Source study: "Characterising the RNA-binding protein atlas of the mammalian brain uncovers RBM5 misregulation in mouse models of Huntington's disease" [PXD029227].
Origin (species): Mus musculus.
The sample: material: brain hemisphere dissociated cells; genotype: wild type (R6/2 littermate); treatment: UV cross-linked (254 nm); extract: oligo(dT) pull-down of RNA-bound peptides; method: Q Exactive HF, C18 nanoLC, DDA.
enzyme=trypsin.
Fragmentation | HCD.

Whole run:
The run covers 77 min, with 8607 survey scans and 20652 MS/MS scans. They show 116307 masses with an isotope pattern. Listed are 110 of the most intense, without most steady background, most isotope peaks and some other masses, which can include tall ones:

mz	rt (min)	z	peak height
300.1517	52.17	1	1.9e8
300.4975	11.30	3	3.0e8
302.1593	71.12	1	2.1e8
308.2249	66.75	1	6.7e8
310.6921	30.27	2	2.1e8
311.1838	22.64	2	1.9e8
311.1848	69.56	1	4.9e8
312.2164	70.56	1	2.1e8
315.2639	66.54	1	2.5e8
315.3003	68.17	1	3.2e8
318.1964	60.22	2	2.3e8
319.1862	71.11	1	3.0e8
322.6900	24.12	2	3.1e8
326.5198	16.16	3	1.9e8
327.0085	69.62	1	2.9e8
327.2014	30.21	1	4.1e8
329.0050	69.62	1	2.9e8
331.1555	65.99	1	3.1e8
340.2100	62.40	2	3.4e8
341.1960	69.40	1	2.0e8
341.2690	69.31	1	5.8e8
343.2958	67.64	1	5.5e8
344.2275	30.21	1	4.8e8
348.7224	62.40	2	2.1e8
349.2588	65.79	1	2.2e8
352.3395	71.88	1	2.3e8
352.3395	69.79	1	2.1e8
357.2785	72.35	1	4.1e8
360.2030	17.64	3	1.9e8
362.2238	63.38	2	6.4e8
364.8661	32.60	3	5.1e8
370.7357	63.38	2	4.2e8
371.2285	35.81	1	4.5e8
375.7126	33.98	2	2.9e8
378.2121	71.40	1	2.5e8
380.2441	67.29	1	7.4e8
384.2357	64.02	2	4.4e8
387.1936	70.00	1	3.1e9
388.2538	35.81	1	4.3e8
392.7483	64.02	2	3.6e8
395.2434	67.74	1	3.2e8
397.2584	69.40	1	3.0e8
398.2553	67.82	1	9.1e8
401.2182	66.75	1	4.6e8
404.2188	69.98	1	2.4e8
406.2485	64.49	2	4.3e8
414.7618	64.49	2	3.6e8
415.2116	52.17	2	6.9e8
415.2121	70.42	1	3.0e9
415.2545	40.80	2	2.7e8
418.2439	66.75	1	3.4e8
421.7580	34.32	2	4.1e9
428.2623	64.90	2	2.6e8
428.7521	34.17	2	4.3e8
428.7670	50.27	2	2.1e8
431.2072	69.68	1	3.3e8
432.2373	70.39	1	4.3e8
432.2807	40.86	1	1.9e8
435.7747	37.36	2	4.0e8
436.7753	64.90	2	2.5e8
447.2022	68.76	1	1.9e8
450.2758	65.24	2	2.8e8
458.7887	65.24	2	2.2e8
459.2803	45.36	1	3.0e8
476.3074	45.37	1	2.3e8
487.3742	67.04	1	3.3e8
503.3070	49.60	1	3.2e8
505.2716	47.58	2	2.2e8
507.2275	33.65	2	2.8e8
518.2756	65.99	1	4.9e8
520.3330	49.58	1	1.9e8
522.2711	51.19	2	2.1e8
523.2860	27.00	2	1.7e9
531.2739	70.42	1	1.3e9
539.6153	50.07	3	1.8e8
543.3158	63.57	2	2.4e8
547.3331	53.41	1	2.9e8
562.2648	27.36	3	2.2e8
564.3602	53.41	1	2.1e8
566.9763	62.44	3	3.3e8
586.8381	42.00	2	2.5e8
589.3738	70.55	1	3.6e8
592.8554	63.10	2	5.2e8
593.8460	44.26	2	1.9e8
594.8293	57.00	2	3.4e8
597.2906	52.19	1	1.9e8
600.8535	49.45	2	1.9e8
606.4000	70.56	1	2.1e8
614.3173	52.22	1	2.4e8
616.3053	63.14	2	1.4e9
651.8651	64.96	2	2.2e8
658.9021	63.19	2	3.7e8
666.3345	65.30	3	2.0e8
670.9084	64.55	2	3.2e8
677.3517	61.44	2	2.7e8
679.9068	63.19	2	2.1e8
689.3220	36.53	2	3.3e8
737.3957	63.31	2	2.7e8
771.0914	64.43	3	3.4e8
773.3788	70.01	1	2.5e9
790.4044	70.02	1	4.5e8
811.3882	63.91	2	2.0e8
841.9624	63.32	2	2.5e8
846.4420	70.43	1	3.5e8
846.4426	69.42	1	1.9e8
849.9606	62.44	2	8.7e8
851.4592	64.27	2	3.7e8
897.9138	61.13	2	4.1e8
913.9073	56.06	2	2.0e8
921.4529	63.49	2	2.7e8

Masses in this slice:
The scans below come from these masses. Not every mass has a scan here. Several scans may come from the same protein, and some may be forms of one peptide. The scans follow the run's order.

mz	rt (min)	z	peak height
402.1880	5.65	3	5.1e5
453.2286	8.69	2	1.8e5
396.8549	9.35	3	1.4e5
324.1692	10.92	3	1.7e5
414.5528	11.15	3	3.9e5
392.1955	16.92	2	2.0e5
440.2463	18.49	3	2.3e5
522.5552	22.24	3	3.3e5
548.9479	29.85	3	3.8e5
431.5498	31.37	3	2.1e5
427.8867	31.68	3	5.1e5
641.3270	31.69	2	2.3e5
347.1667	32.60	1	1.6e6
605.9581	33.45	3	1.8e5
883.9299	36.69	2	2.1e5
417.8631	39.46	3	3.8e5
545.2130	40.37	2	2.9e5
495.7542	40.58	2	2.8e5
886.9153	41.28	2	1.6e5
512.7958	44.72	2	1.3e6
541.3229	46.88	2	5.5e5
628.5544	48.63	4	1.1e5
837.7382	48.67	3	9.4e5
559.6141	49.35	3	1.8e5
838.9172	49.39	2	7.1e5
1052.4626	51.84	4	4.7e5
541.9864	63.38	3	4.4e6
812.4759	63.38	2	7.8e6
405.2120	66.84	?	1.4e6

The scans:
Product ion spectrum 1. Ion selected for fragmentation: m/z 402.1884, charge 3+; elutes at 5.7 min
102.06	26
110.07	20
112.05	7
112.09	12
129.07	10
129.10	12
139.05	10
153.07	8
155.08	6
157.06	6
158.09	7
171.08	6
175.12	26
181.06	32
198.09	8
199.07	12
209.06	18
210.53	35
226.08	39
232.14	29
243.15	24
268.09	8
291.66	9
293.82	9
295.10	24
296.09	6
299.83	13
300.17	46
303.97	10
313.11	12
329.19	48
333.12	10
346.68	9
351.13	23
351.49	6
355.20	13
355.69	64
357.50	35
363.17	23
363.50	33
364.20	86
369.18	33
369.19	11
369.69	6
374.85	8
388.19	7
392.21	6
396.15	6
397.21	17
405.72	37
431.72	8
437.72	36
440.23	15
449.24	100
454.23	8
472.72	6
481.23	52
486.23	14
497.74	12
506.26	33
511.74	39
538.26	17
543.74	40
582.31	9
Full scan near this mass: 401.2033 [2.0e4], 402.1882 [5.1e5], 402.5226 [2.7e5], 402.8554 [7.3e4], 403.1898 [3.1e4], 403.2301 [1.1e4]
Identified fragments: 175.12 is y1 +R, 232.14 is y2 +G, 329.19 is y3 +P, 243.15 is y4^2 +R, 300.17 is y5^2 +N, 364.20 is y6^2 +Q, 437.72 is y7^2 +M(+15.99), 481.23 is y8^2 +S, 538.26 is y9^2 +N, 158.09 is y1-17, 582.31 is y5-17, 291.66 is y5-17^2, 355.69 is y6-17^2, 405.72 is y7-64^2, 449.24 is y8-64^2, 472.72 is y8-17^2, 506.26 is y9-64^2, 226.08 is b2-18, 313.11 is b3-18, 102.06 is a1, 112.09 is imm. R-17
Rank 1: ENSM(+15.99)QNRPGR
ID confidence: confident, 99%

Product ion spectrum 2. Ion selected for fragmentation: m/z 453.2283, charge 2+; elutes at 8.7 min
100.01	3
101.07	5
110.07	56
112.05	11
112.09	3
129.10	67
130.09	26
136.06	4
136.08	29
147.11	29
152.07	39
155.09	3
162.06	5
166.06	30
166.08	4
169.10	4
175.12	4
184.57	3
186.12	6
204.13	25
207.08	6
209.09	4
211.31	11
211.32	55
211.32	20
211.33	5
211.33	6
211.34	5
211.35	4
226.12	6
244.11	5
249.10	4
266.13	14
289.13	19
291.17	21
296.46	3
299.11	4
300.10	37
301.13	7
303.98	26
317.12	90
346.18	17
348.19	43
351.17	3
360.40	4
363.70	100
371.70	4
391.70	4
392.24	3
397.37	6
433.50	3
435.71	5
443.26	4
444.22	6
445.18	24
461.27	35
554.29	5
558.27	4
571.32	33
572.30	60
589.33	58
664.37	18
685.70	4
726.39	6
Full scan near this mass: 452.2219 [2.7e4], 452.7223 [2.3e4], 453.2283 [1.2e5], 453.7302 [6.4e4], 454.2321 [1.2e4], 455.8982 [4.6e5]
Identified fragments: -
Rank 1: unassigned

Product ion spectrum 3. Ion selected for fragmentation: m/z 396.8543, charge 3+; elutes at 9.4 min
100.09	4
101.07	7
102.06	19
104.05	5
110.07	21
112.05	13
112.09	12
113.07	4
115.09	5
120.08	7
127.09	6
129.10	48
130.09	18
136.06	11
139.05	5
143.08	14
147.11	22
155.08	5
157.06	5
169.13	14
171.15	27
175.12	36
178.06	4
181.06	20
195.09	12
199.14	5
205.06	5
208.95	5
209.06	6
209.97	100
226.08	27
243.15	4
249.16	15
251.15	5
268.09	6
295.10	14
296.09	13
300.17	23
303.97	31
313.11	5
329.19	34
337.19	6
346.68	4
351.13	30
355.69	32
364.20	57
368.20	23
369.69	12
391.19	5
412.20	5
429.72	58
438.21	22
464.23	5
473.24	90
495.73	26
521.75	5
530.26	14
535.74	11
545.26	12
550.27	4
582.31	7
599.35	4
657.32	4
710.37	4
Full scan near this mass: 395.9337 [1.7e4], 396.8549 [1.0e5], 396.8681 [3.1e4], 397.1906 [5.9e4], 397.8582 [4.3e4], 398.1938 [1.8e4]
Against scan 1, the neutral mass is about 16.00 Da lighter. The peaks in common include scan 1's y1, y3, y4^2, y5^2 and y6^2. Moved by the same mass, divided by the ion's charge: that scan's y7^2 to 429.72, y8^2 to 473.24, y9^2 to 530.26.
Identified fragments: 175.12 is y1 +R, 329.19 is y3 +PG, 243.15 is y4^2 +R, 300.17 is y5^2 +N, 364.20 is y6^2 +Q, 429.72 is y7^2 +M, 473.24 is y8^2 +S, 530.26 is y9^2 +N, 582.31 is y5-17, 710.37 is y6-17, 355.69 is y6-17^2, 464.23 is y8-18^2, 521.75 is y9-17^2, 226.08 is b2-18, 313.11 is b3-18, 102.06 is a1, 368.20 is int(NRP), 101.07 is imm. Q, 104.05 is imm. M, 112.09 is imm. R-17
Rank 1: ENSMQNRPGR
ID confidence: probable, 90%

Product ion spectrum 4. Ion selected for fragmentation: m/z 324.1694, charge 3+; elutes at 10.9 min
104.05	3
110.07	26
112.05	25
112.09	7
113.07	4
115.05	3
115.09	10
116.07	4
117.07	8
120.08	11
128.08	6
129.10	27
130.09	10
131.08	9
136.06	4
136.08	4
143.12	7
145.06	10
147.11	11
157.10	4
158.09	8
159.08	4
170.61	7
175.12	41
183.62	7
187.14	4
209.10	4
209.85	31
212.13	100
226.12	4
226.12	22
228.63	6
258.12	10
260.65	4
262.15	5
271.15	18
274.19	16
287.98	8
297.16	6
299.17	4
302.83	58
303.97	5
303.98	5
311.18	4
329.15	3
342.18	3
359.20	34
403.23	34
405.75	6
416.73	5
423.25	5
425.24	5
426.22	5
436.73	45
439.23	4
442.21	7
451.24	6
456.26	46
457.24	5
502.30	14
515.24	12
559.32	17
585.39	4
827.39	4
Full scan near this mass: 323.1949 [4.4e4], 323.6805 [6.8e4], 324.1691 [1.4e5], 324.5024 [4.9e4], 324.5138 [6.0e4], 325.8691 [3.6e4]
Identified fragments: 175.12 is y1 +R, 262.15 is y2 +S, 359.20 is y3 +P, 456.26 is y4 +P, 228.63 is y4^2, 457.24 is y8^2, 115.05 is b2 +GG, 271.15 is b3 +R, 515.24 is b5 +PM(+15.99), 258.12 is b5^2, 158.09 is y1-17, 342.18 is y3-17, 439.23 is y4-17, 425.24 is y8-64^2, 451.24 is b5-64, 302.83 is prec-64^3, 311.18 is int(GRP), 104.05 is imm. M, 112.09 is imm. R-17
Rank 1: GGRPM(+15.99)PPSR
ID confidence: confident, 99%

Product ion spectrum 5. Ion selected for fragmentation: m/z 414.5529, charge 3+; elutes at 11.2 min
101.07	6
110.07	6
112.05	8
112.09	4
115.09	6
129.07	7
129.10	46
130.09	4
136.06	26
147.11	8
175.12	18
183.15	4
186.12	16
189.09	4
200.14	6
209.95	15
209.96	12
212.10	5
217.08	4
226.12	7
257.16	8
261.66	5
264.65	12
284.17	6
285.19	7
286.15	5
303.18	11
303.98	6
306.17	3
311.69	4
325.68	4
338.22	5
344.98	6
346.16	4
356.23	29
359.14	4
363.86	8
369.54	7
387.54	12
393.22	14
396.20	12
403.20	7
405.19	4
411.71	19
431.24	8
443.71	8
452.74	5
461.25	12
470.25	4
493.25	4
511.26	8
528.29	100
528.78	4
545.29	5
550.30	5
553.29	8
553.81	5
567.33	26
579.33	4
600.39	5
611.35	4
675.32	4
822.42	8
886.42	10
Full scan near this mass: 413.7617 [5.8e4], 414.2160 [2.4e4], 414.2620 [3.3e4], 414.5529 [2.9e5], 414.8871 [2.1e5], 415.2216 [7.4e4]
Identified fragments: 175.12 is y1 +R, 303.18 is y2 +Q, 431.24 is y3 +Q, 528.29 is y4 +P, 264.65 is y4^2, 675.32 is y5 +M(+15.99), 886.42 is y7 +PN, 443.71 is y7^2, 493.25 is y8^2 +V, 129.07 is b2 +AG, 257.16 is b3 +K, 356.23 is b4 +V, 567.33 is b6 +PN, 284.17 is b6^2, 286.15 is y2-17, 511.26 is y4-17, 822.42 is y7-64, 411.71 is y7-64^2, 461.25 is y8-64^2, 338.22 is b4-18, 550.30 is b6-17, 101.07 is a2, 393.22 is prec-64^3, 186.12 is int(GK), 212.10 is int(PN), 226.12 is int(PQ), 285.19 is int(GKV), 359.14 is int(PNM(+15.99)), 112.09 is imm. R-17
Rank 1: AGKVPNM(+15.99)PQQR
ID confidence: confident, 99%

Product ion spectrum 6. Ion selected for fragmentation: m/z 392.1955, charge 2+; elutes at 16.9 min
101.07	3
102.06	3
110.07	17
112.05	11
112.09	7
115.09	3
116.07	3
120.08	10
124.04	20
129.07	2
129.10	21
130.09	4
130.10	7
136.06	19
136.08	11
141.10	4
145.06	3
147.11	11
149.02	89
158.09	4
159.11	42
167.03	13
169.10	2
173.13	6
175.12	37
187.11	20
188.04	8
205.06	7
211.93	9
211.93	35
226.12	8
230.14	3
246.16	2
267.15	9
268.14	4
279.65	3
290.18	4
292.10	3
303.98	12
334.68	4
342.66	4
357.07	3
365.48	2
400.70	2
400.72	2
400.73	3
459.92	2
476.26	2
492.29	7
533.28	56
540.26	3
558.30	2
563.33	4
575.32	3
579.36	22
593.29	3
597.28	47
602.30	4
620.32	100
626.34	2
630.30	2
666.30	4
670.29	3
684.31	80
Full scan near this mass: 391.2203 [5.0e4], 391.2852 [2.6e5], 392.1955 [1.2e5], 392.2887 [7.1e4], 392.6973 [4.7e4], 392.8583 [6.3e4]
Identified fragments: 175.12 is y1 +R, 246.16 is y2 +A, 540.26 is y4 +M(+15.99)F, 597.28 is y5 +G, 684.31 is y6 +S, 342.66 is y6^2, 187.11 is b2 +VS, 158.09 is y1-17, 476.26 is y4-64, 533.28 is y5-64, 620.32 is y6-64, 666.30 is y6-18, 169.10 is b2-18, 226.12 is b3-18, 159.11 is a2, 292.10 is int(SGM(+15.99)), 112.09 is imm. R-17, 120.08 is imm. F
Rank 1: VSGM(+15.99)FAR
ID confidence: confident, 98%

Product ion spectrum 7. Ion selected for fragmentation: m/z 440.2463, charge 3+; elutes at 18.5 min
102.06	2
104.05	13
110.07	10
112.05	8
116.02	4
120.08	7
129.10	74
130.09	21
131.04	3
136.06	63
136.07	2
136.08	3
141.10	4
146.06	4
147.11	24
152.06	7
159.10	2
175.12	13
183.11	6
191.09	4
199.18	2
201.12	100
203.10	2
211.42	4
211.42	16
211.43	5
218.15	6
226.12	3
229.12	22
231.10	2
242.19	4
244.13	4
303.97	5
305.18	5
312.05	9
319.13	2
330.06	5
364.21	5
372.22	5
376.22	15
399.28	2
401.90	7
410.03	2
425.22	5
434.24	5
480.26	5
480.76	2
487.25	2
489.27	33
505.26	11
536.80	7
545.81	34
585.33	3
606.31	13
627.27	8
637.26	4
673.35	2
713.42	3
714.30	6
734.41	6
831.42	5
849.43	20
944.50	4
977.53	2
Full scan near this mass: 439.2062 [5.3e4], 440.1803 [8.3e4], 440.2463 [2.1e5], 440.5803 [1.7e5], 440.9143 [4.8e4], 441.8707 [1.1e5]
Identified fragments: 147.11 is y1 +K, 218.15 is y2 +A, 305.18 is y3 +S, 376.22 is y4 +A, 505.26 is y5 +E, 606.31 is y6 +T, 734.41 is y7 +K, 849.43 is y8 +D, 425.22 is y8^2, 977.53 is y9 +K, 489.27 is y9^2, 545.81 is y10^2 +I, 364.21 is y10^3, 401.90 is y11^3 +L, 229.12 is b2 +DL, 585.33 is b5 +IKD, 713.42 is b6 +K, 129.10 is y1-18, 130.09 is y1-17, 487.25 is y5-18, 244.13 is y5-18^2, 831.42 is y8-18, 480.26 is y9-18^2, 480.76 is y9-17^2, 536.80 is y10-18^2, 201.12 is a2, 434.24 is prec-18^3, 203.10 is int(TE-28), 231.10 is int(TE), 242.19 is int(IK), 372.22 is int(KDK), 102.06 is imm. E
Rank 1: DLIKDKTEASAK
ID confidence: confident, 99%

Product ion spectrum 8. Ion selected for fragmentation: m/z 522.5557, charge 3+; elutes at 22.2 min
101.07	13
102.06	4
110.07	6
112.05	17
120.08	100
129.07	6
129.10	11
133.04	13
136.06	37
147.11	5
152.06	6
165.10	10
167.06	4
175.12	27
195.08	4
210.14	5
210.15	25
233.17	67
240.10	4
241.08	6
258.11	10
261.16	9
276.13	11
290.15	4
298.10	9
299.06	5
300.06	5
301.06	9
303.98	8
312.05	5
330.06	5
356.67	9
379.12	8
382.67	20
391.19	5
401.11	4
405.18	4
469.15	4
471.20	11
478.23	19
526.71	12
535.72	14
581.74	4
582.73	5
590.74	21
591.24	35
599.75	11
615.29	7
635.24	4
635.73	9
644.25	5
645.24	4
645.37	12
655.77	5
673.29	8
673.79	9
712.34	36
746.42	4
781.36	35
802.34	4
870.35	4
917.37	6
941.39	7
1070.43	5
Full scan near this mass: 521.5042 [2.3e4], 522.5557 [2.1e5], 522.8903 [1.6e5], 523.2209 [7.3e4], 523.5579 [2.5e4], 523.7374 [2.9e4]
Identified fragments: -
Rank 1: no confident match

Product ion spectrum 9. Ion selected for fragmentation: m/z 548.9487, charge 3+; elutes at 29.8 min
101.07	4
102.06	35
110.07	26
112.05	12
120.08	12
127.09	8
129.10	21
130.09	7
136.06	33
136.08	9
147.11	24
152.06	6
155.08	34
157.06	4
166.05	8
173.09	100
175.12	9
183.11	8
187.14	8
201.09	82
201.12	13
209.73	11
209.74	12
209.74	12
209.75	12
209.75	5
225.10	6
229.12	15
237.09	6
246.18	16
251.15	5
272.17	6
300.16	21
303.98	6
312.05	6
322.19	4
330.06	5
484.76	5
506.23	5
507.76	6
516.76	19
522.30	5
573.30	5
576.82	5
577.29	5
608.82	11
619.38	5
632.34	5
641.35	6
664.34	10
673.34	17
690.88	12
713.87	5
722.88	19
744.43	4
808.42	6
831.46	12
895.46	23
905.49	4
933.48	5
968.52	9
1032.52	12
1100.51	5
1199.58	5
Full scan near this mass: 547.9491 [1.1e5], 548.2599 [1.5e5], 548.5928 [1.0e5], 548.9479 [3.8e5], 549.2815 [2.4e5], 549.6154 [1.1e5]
Identified fragments: 147.11 is y1 +K, 246.18 is y2 +V, 808.42 is y8, 895.46 is y9 +S, 1032.52 is y10 +H, 516.76 is y10^2, 573.30 is y11^2 +L, 608.82 is y12^2 +A, 673.34 is y13^2 +E, 722.88 is y14^2 +V, 201.09 is b2 +AE, 300.16 is b3 +V, 129.10 is y1-18, 130.09 is y1-17, 744.43 is y8-64, 831.46 is y9-64, 968.52 is y10-64, 484.76 is y10-64^2, 507.76 is y10-18^2, 576.82 is y12-64^2, 641.35 is y13-64^2, 664.34 is y13-18^2, 690.88 is y14-64^2, 713.87 is y14-18^2, 173.09 is a2, 201.12 is int(EV-28), 225.10 is int(HS), 229.12 is int(EV), 251.15 is int(LH), 322.19 is int(ALH), 102.06 is imm. E, 110.07 is imm. H
Rank 1: AEVEALHSSGM(+15.99)TAVVK
ID confidence: confident, 99%

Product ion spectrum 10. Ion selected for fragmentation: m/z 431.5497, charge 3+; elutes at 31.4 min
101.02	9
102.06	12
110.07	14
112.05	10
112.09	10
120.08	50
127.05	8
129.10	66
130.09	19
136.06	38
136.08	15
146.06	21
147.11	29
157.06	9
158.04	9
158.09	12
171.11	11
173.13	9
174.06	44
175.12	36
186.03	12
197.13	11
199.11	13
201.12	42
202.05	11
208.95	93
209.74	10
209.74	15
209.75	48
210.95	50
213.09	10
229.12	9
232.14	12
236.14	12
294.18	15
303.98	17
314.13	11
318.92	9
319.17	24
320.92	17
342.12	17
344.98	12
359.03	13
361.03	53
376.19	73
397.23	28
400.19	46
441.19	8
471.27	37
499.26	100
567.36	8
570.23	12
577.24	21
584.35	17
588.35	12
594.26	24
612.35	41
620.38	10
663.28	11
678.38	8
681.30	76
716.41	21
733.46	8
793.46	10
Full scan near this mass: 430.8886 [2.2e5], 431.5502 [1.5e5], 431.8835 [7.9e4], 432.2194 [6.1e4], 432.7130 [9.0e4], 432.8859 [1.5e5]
Identified fragments: 175.12 is y1 +R, 232.14 is y2 +G, 319.17 is y3 +S, 376.19 is y4 +G, 594.26 is y5 +W(+31.99), 681.30 is y6 +S, 400.19 is b3 +NRE, 499.26 is b4 +V, 612.35 is b5 +L, 158.09 is y1-17, 577.24 is y5-17, 663.28 is y6-18, 471.27 is a4, 584.35 is a5, 102.06 is imm. E, 112.09 is imm. R-17
Rank 1: NREVLSW(+31.99)GSGR
ID confidence: probable, 90%

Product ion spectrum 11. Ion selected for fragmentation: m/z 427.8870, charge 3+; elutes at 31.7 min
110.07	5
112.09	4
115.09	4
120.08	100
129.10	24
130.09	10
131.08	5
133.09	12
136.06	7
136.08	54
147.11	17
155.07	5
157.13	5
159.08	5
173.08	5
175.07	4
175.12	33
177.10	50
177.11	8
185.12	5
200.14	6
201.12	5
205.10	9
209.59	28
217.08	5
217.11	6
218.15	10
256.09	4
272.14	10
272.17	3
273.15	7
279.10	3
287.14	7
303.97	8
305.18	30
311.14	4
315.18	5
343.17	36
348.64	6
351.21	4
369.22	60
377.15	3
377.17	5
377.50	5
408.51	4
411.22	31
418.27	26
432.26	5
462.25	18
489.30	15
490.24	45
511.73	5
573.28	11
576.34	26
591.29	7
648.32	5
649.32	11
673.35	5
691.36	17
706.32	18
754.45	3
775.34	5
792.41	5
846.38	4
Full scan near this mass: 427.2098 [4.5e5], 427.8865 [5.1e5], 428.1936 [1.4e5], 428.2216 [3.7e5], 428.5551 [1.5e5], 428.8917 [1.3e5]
Identified fragments: 147.11 is y1 +K, 218.15 is y2 +A, 305.18 is y3 +S, 418.27 is y4 +L, 489.30 is y5 +A, 576.34 is y6 +S, 691.36 is y7 +D, 792.41 is y8 +T, 272.14 is b2 +RD, 343.17 is b3 +A, 490.24 is b4 +F, 591.29 is b5 +T, 706.32 is b6 +D, 129.10 is y1-18, 130.09 is y1-17, 200.14 is y2-18, 201.12 is y2-17, 673.35 is y7-18, 573.28 is b5-18, 287.14 is b5-18^2, 775.34 is b7-18, 846.38 is b8-18, 315.18 is a3, 462.25 is a4, 131.08 is int(SA-28), 159.08 is int(SA), 217.08 is int(TD), 112.09 is imm. R-17, 120.08 is imm. F
Rank 1: RDAFTDSALSAK
ID confidence: confident, 99%

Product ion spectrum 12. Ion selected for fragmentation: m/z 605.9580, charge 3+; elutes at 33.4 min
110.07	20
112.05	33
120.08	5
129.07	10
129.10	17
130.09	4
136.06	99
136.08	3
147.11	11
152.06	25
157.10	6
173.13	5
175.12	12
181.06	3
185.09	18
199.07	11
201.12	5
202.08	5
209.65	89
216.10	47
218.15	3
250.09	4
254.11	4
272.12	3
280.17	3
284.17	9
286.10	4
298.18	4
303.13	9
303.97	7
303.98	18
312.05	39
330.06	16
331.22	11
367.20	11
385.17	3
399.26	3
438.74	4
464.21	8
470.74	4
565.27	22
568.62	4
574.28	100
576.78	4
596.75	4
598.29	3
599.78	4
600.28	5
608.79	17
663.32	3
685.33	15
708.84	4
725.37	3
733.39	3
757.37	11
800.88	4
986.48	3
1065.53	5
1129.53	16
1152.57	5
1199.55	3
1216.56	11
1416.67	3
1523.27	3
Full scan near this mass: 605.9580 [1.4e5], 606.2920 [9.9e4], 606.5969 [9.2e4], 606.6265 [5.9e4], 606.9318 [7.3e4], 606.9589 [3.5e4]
Identified fragments: 147.11 is y1 +K, 284.17 is y2 +H, 598.29 is y5 +NAE, 685.33 is y6 +S, 1129.53 is y10, 565.27 is y10^2, 1216.56 is y11 +S, 608.79 is y11^2, 1416.67 is y13 +SI, 708.84 is y13^2, 757.37 is y14^2 +P, 800.88 is y15^2 +S, 216.10 is b2 +TN, 303.13 is b3 +S, 129.10 is y1-18, 130.09 is y1-17, 1065.53 is y10-64, 1152.57 is y11-64, 576.78 is y11-64^2, 599.78 is y11-18^2, 725.37 is y14-64^2, 199.07 is b2-17, 286.10 is b3-17, 600.28 is prec-17^3, 254.11 is int(SPS-18), 272.12 is int(SPS), 280.17 is int(PSI-18), 298.18 is int(PSI), 110.07 is imm. H
Rank 1: TNSPSISPSM(+15.99)LSNAEHK
ID confidence: confident, 99%

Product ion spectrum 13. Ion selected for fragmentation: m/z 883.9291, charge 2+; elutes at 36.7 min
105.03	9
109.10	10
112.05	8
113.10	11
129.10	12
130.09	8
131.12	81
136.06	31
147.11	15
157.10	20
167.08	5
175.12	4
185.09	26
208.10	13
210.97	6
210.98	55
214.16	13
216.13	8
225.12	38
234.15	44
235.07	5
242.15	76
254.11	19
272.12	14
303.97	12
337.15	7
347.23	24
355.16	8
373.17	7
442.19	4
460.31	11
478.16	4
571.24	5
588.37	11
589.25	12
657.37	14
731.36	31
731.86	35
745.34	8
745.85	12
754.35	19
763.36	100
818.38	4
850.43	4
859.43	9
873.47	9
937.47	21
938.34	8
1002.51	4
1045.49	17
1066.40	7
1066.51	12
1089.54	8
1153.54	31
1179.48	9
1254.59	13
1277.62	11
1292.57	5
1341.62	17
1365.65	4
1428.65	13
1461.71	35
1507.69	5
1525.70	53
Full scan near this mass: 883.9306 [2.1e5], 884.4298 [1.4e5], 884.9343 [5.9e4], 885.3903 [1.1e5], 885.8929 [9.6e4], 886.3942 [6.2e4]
Identified fragments: 147.11 is y1 +K, 234.15 is y2 +S, 347.23 is y3 +L, 460.31 is y4 +L, 588.37 is y5 +Q, 850.43 is y7 +M(+15.99)D, 937.47 is y8 +S, 1066.51 is y9 +E, 1153.54 is y10 +S, 1254.59 is y11 +T, 1341.62 is y12 +S, 1428.65 is y13 +S, 1525.70 is y14 +P, 763.36 is y14^2, 242.15 is b2 +LQ, 1179.48 is b11, 129.10 is y1-18, 130.09 is y1-17, 216.13 is y2-18, 873.47 is y8-64, 1002.51 is y9-64, 1089.54 is y10-64, 1277.62 is y12-64, 1461.71 is y14-64, 1507.69 is y14-18, 731.36 is y14-64^2, 754.35 is y14-18^2, 818.38 is y15-18^2, 225.12 is b2-17, 214.16 is a2, 157.10 is int(PS-28), 167.08 is int(PS-18), 185.09 is int(PS), 235.07 is int(SM(+15.99)), 254.11 is int(PSS-18), 272.12 is int(PSS), 373.17 is int(PSST), 478.16 is int(SM(+15.99)DQ), 589.25 is int(PSSTSE), 731.86 is y14-64^2 isotope
Rank 1: LQPSSTSESM(+15.99)DQLLSK
ID confidence: confident, 99%

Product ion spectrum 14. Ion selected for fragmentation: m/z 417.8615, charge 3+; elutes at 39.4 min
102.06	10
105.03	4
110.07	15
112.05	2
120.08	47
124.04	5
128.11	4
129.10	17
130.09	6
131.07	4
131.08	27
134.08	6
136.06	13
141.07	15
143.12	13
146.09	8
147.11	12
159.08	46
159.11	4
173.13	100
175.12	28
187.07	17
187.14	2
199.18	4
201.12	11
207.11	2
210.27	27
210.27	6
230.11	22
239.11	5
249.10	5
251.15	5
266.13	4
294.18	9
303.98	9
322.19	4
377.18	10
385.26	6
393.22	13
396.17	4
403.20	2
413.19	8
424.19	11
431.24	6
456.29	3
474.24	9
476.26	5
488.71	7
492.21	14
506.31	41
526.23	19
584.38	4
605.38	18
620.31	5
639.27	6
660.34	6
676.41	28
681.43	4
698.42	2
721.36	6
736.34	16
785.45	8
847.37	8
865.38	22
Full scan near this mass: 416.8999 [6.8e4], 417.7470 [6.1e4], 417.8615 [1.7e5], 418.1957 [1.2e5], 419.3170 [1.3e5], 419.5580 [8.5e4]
Identified fragments: 147.11 is y1 +K, 294.18 is y2 +F, 431.24 is y3 +H, 736.34 is y5 +SW(+31.99), 865.38 is y6 +E, 526.23 is y8^2 +GE, 201.12 is b2 +SL, 129.10 is y1-18, 130.09 is y1-17, 847.37 is y6-18, 424.19 is y6-18^2, 488.71 is y7-18^2, 173.13 is a2, 102.06 is imm. E, 110.07 is imm. H, 120.08 is imm. F
Rank 1: SLGEESW(+31.99)HFK
ID confidence: probable, 90%

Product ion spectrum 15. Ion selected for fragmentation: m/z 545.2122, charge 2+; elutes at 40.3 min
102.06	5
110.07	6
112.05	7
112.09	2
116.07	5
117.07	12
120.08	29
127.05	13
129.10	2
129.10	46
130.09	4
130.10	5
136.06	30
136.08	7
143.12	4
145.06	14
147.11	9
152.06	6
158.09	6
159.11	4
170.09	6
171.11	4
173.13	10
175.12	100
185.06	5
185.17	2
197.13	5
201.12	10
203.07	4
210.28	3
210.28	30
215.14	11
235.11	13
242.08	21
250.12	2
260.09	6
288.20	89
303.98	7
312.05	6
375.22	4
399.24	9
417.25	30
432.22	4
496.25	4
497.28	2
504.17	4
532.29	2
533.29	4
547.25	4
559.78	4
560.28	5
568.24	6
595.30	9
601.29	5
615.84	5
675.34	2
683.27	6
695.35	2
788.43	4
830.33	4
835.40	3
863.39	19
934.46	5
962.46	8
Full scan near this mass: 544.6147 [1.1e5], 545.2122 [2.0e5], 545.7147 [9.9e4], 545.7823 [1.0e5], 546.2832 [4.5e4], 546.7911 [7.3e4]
Identified fragments: 175.12 is y1 +R, 288.20 is y2 +L, 417.25 is y3 +E, 568.24 is y4 +C(+47.98), 683.27 is y5 +D, 830.33 is y6 +F, 145.06 is b2 +GS, 260.09 is b3 +D, 158.09 is y1-17, 399.24 is y3-18, 127.05 is b2-18, 242.08 is b3-18, 504.17 is b5-18, 117.07 is a2, 185.06 is int(SD-18), 203.07 is int(SD), 102.06 is imm. E, 112.09 is imm. R-17, 120.08 is imm. F
Rank 1: GSDFDC(+47.98)ELR
ID confidence: probable, 90%

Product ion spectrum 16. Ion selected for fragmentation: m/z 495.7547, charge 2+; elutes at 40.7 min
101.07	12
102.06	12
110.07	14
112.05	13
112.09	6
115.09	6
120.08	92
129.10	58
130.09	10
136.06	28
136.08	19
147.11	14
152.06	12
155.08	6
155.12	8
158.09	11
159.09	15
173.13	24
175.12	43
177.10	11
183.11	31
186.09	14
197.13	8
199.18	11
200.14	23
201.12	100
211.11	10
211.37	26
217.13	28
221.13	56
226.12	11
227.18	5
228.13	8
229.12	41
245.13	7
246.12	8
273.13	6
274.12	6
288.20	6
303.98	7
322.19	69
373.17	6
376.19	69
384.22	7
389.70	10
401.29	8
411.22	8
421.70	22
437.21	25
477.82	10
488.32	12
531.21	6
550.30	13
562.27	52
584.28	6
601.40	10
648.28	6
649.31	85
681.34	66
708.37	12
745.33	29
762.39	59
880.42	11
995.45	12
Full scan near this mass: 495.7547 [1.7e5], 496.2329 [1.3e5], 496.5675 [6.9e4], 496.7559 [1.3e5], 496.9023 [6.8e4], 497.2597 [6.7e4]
Identified fragments: 175.12 is y1 +R, 376.19 is y4 +GSG, 562.27 is y5 +W, 649.31 is y6 +S, 762.39 is y7 +L, 229.12 is b2 +EV, 158.09 is y1-17, 273.13 is y5-17^2, 211.11 is b2-18, 411.22 is b4-18, 102.06 is a1, 201.12 is a2, 112.09 is imm. R-17, 159.09 is imm. W
Rank 1: EVLSWGSGR
ID confidence: confident, 99%

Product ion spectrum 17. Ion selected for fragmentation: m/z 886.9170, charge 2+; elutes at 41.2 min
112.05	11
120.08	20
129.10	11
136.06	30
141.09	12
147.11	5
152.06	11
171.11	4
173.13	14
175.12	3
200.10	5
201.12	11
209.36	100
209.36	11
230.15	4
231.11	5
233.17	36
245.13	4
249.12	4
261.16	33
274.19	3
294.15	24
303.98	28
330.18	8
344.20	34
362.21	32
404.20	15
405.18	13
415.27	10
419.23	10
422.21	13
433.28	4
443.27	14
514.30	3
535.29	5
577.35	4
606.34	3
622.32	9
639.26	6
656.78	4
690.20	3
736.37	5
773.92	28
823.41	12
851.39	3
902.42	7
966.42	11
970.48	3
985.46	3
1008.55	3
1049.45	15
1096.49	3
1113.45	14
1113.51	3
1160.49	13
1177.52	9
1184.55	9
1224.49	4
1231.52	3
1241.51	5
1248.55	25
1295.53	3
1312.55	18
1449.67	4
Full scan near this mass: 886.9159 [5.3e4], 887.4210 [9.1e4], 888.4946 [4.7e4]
Identified fragments: 147.11 is y1 +K, 294.15 is y2 +M(+15.99), 422.21 is y3 +Q, 535.29 is y4 +I, 622.32 is y5 +S, 736.37 is y6 +N, 851.39 is y7 +D, 966.42 is y8 +D, 1113.45 is y9 +M(+15.99), 1241.51 is y10 +Q, 1312.55 is y11 +A, 656.78 is y11^2, 261.16 is b2 +IF, 362.21 is b3 +T, 129.10 is y1-18, 230.15 is y2-64, 404.20 is y3-18, 405.18 is y3-17, 902.42 is y8-64, 1049.45 is y9-64, 1177.52 is y10-64, 1224.49 is y10-17, 1248.55 is y11-64, 1295.53 is y11-17, 344.20 is b3-18, 443.27 is b4-18, 514.30 is b5-18, 233.17 is a2, 419.23 is int(FTVA), 120.08 is imm. F
Rank 1: IFTVAQM(+15.99)DDNSIQM(+15.99)K
ID confidence: confident, 99%

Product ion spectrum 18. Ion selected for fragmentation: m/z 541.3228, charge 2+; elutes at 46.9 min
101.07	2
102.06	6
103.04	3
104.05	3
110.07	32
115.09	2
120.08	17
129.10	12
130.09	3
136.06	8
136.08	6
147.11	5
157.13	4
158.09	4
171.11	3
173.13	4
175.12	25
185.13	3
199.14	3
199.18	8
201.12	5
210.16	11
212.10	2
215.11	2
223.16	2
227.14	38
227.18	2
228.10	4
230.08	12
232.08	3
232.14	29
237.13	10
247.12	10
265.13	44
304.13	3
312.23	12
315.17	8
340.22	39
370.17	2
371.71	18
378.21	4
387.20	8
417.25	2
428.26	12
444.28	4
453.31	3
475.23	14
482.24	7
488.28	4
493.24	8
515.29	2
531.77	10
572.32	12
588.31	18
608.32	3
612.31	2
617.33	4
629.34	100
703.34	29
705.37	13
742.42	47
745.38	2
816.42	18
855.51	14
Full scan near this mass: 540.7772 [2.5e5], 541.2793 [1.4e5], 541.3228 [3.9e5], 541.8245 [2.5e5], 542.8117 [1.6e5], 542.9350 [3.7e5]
Identified fragments: 175.12 is y1 +R, 387.20 is y3 +PD, 515.29 is y4 +K, 572.32 is y5 +G, 629.34 is y6 +G, 315.17 is y6^2, 742.42 is y7 +I, 371.71 is y7^2, 855.51 is y8 +L, 428.26 is y8^2, 227.14 is b2 +(+27.99)-VV, 340.22 is b3 +L, 453.31 is b4 +I, 158.09 is y1-17, 370.17 is y3-17, 612.31 is y6-17, 199.14 is a2, 312.23 is a3, 171.11 is int(IG), 199.18 is int(LI-28), 227.18 is int(LI)
Rank 1: (+27.99)-VVLIGGKPDR
ID confidence: probable, 85%

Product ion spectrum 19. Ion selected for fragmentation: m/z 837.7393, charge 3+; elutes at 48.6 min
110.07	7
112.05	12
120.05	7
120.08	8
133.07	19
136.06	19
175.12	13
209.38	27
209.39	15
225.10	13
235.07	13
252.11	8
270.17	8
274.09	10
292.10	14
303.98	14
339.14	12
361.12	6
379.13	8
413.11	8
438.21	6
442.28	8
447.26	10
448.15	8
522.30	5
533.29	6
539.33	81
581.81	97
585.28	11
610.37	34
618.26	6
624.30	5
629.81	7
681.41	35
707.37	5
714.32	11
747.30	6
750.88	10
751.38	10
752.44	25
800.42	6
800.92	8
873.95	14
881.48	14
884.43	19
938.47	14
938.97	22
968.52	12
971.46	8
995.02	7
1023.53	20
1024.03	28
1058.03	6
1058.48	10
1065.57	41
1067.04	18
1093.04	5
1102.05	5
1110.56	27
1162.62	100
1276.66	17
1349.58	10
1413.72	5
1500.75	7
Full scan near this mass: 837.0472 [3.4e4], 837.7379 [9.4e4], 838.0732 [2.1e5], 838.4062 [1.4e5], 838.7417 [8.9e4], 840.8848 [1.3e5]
Identified fragments: 175.12 is y1 +R, 442.28 is y4 +PVA, 539.33 is y5 +P, 270.17 is y5^2, 610.37 is y6 +A, 681.41 is y7 +A, 752.44 is y8 +A, 881.48 is y9 +E, 968.52 is y10 +S, 1065.57 is y11 +P, 533.29 is y11^2, 1162.62 is y12 +P, 581.81 is y12^2, 1276.66 is y13 +N, 1413.72 is y14 +H, 707.37 is y14^2, 1500.75 is y15 +S, 750.88 is y15^2, 800.42 is y16^2 +V, 873.95 is y17^2 +F, 938.47 is y18^2 +E, 995.02 is y19^2 +L, 1023.53 is y20^2 +G, 1067.04 is y21^2 +S, 1110.56 is y22^2 +S, 292.10 is b3 +GSM(+15.99), 379.13 is b4 +S, 1349.58 is b13, 522.30 is y5-17, 1058.03 is y21-18^2, 1102.05 is y22-17^2, 274.09 is b3-18, 361.12 is b4-18, 448.15 is b5-18, 618.26 is b7-18, 747.30 is b8-18, 225.10 is int(SH), 235.07 is int(SM(+15.99)), 252.11 is int(HN), 339.14 is int(SHN), 438.21 is int(VSHN), 110.07 is imm. H, 120.08 is imm. F, 751.38 is y15^2 isotope, 800.92 is y16^2 isotope, 938.97 is y18^2 isotope, 1024.03 is y20^2 isotope
Rank 1: GSM(+15.99)SSGLEFVSHNPPSEAAAPPVAR
ID confidence: confident, 99%

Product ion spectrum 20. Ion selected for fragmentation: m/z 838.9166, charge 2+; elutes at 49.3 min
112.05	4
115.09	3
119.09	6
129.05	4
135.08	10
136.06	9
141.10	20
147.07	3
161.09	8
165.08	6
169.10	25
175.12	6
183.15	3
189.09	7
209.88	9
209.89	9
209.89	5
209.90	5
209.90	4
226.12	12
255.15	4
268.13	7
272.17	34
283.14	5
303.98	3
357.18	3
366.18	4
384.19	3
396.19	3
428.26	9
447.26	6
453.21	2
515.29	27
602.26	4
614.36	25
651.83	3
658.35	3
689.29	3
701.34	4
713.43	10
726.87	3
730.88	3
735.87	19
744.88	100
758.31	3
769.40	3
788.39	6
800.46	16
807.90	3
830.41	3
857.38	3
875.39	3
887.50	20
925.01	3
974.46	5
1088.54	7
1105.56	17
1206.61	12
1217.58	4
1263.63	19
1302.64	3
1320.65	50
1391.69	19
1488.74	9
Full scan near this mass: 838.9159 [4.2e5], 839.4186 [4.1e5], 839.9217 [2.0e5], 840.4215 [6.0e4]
Identified fragments: 175.12 is y1 +R, 272.17 is y2 +P, 428.26 is y4 +GV, 515.29 is y5 +S, 614.36 is y6 +V, 713.43 is y7 +V, 800.46 is y8 +S, 887.50 is y9 +S, 1105.56 is y10 +W(+31.99), 1206.61 is y11 +T, 1263.63 is y12 +G, 1320.65 is y13 +G, 1391.69 is y14 +A, 1488.74 is y15 +P, 744.88 is y15^2, 788.39 is y16^2 +S, 189.09 is b2 +TS, 357.18 is b4 +PA, 255.15 is y2-17, 1088.54 is y10-17, 1302.64 is y13-18, 651.83 is y13-18^2, 735.87 is y15-18^2, 268.13 is b3-18, 396.19 is b5-18, 453.21 is b6-18, 161.09 is a2, 141.10 is int(PA-28), 169.10 is int(PA), 226.12 is int(PAG), 283.14 is int(PAGG), 384.19 is int(PAGGT), 602.26 is int(PAGGTW(+31.99))
Rank 1: TSPAGGTW(+31.99)SSVVSGVPR
ID confidence: probable, 90%

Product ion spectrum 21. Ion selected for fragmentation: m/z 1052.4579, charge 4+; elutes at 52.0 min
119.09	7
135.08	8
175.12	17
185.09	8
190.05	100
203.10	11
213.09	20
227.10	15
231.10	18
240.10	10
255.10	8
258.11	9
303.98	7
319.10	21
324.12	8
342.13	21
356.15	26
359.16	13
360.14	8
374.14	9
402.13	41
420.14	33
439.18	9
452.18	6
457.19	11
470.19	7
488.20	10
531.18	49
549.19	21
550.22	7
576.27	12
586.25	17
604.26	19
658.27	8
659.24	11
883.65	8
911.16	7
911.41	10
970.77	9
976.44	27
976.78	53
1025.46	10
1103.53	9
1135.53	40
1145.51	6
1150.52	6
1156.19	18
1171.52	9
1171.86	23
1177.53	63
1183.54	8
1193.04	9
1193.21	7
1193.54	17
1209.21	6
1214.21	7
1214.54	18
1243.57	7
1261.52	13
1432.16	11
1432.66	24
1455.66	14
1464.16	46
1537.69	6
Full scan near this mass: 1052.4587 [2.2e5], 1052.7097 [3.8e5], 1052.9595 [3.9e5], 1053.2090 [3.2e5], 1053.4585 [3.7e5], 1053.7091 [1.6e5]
Identified fragments: 175.12 is y1 +R, 1183.54 is y9, 1193.04 is y20^2, 1243.57 is y21^2 +T, 1464.16 is y25^2, 976.44 is y25^3, 1537.69 is y26^2 +F, 1025.46 is y26^3, 1177.53 is y30^3, 190.05 is b1 +(+42.01)-M(+15.99), 319.10 is b2 +E, 420.14 is b3 +T, 549.19 is b4 +E, 1432.16 is y25-64^2, 1455.66 is y25-17^2, 255.10 is b2-64, 402.13 is b3-18, 531.18 is b4-18, 659.24 is b5-18, 203.10 is int(ET-28), 213.09 is int(ET-18), 227.10 is int(PE), 231.10 is int(ET), 240.10 is int(EQ-18), 258.11 is int(EQ), 360.14 is int(ETE), 976.78 is y25^3 isotope, 1193.54 is y20^2 isotope, 1432.66 is y25-64^2 isotope
Rank 1: (+42.01)-M(+15.99)ETEQPEETFPNTETNGEFGERPAEDM(+15.99)EEEQAFKR
ID confidence: probable, 90%

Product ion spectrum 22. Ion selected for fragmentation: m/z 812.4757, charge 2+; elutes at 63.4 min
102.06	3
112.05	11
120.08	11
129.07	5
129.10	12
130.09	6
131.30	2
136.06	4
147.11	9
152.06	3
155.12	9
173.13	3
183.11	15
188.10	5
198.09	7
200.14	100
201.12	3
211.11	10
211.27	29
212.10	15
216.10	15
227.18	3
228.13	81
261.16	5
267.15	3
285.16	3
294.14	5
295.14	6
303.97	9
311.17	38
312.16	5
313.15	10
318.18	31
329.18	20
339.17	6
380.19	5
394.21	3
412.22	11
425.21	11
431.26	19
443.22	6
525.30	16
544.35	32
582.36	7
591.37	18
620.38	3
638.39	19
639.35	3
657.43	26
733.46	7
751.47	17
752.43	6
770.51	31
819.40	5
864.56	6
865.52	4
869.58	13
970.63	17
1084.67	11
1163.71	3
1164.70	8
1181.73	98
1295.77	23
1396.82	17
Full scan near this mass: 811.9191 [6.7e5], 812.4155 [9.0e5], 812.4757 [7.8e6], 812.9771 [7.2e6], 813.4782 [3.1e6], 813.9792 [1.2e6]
Identified fragments: 147.11 is y1 +K, 261.16 is y2 +N, 318.18 is y3 +G, 431.26 is y4 +I, 544.35 is y5 +L, 657.43 is y6 +I, 770.51 is y7 +I, 869.58 is y8 +V, 970.63 is y9 +T, 1084.67 is y10 +N, 1181.73 is y11 +P, 591.37 is y11^2, 1295.77 is y12 +N, 1396.82 is y13 +T, 228.13 is b2 +NL, 329.18 is b3 +T, 443.22 is b4 +N, 129.10 is y1-18, 130.09 is y1-17, 1163.71 is y11-18, 1164.70 is y11-17, 582.36 is y11-18^2, 211.11 is b2-17, 311.17 is b3-18, 312.16 is b3-17, 425.21 is b4-18, 200.14 is a2, 173.13 is int(TV-28), 183.11 is int(TV-18), 188.10 is int(TN-28), 198.09 is int(TN-18), 201.12 is int(TV), 212.10 is int(NP), 216.10 is int(TN), 227.18 is int(II), 285.16 is int(IGN), 295.14 is int(TNP-18), 313.15 is int(TNP), 412.22 is int(PNTV), 525.30 is int(PNTVI), 638.39 is int(PNTVII)
Rank 1: NLTNPNTVIILIGNK
ID confidence: confident, 99%

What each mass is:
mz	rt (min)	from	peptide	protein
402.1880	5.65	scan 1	ENSM(+15.99)QNRPGR	Tdrd3
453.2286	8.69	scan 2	unknown	-
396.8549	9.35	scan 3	ENSMQNRPGR	Tdrd3
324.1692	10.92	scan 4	GGRPM(+15.99)PPSR	Hnrnpk
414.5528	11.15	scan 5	AGKVPNM(+15.99)PQQR	Atxn2
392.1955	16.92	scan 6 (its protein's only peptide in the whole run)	VSGM(+15.99)FAR	Slc32a1 (rests on one peptide)
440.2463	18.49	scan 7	DLIKDKTEASAK	Atxn2
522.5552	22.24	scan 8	unknown	-
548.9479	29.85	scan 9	AEVEALHSSGM(+15.99)TAVVK	Tdrd3
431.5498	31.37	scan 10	NREVLSW(+31.99)GSGR	Atxn2
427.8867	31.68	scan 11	RDAFTDSALSAK	Atxn2
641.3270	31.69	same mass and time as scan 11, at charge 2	RDAFTDSALSAK	Atxn2
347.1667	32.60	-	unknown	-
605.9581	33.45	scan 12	TNSPSISPSM(+15.99)LSNAEHK	Atxn2
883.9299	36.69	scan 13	LQPSSTSESM(+15.99)DQLLSK	Atxn2
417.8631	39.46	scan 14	SLGEESW(+31.99)HFK	Ncam1
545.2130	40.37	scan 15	GSDFDC(+47.98)ELR	Hnrnpk
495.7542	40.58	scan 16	EVLSWGSGR	Atxn2
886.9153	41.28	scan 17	IFTVAQM(+15.99)DDNSIQM(+15.99)K	Slc12a5 (or a close relative)
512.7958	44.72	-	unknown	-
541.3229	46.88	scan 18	(+27.99)-VVLIGGKPDR	Hnrnpk
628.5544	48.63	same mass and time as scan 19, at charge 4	GSM(+15.99)SSGLEFVSHNPPSEAAAPPVAR	Atxn2
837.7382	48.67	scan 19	GSM(+15.99)SSGLEFVSHNPPSEAAAPPVAR	Atxn2
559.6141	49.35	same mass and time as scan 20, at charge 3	TSPAGGTW(+31.99)SSVVSGVPR	Atxn2
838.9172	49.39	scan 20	TSPAGGTW(+31.99)SSVVSGVPR	Atxn2
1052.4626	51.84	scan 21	(+42.01)-M(+15.99)ETEQPEETFPNTETNGEFGERPAEDM(+15.99)EEEQAFKR	a variant or close relative of Hnrnpk
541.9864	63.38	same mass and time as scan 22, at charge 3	NLTNPNTVIILIGNK	Rab14
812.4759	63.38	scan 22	NLTNPNTVIILIGNK	Rab14
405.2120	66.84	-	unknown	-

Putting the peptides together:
- Scans 1, 3 and 9: 2 peptides of Tudor domain-containing protein 3 (Tdrd3, Q91W18). These scans cover residues 500-509 and 667-682 of its 743 residues.
- Scans 4, 15, 18 and 21: 4 peptides of Heterogeneous nuclear ribonucleoprotein K (Hnrnpk, P61979) or of its close relatives.
- Scans 5, 7, 10, 11, 12, 13, 16, 19 and 20: 9 peptides of Ataxin-2 (Atxn2, O70305). These scans cover residues 320-331, 469-479, 610-651, 775-790, 799-810, 830-846 and 970-980 of its 1285 residues.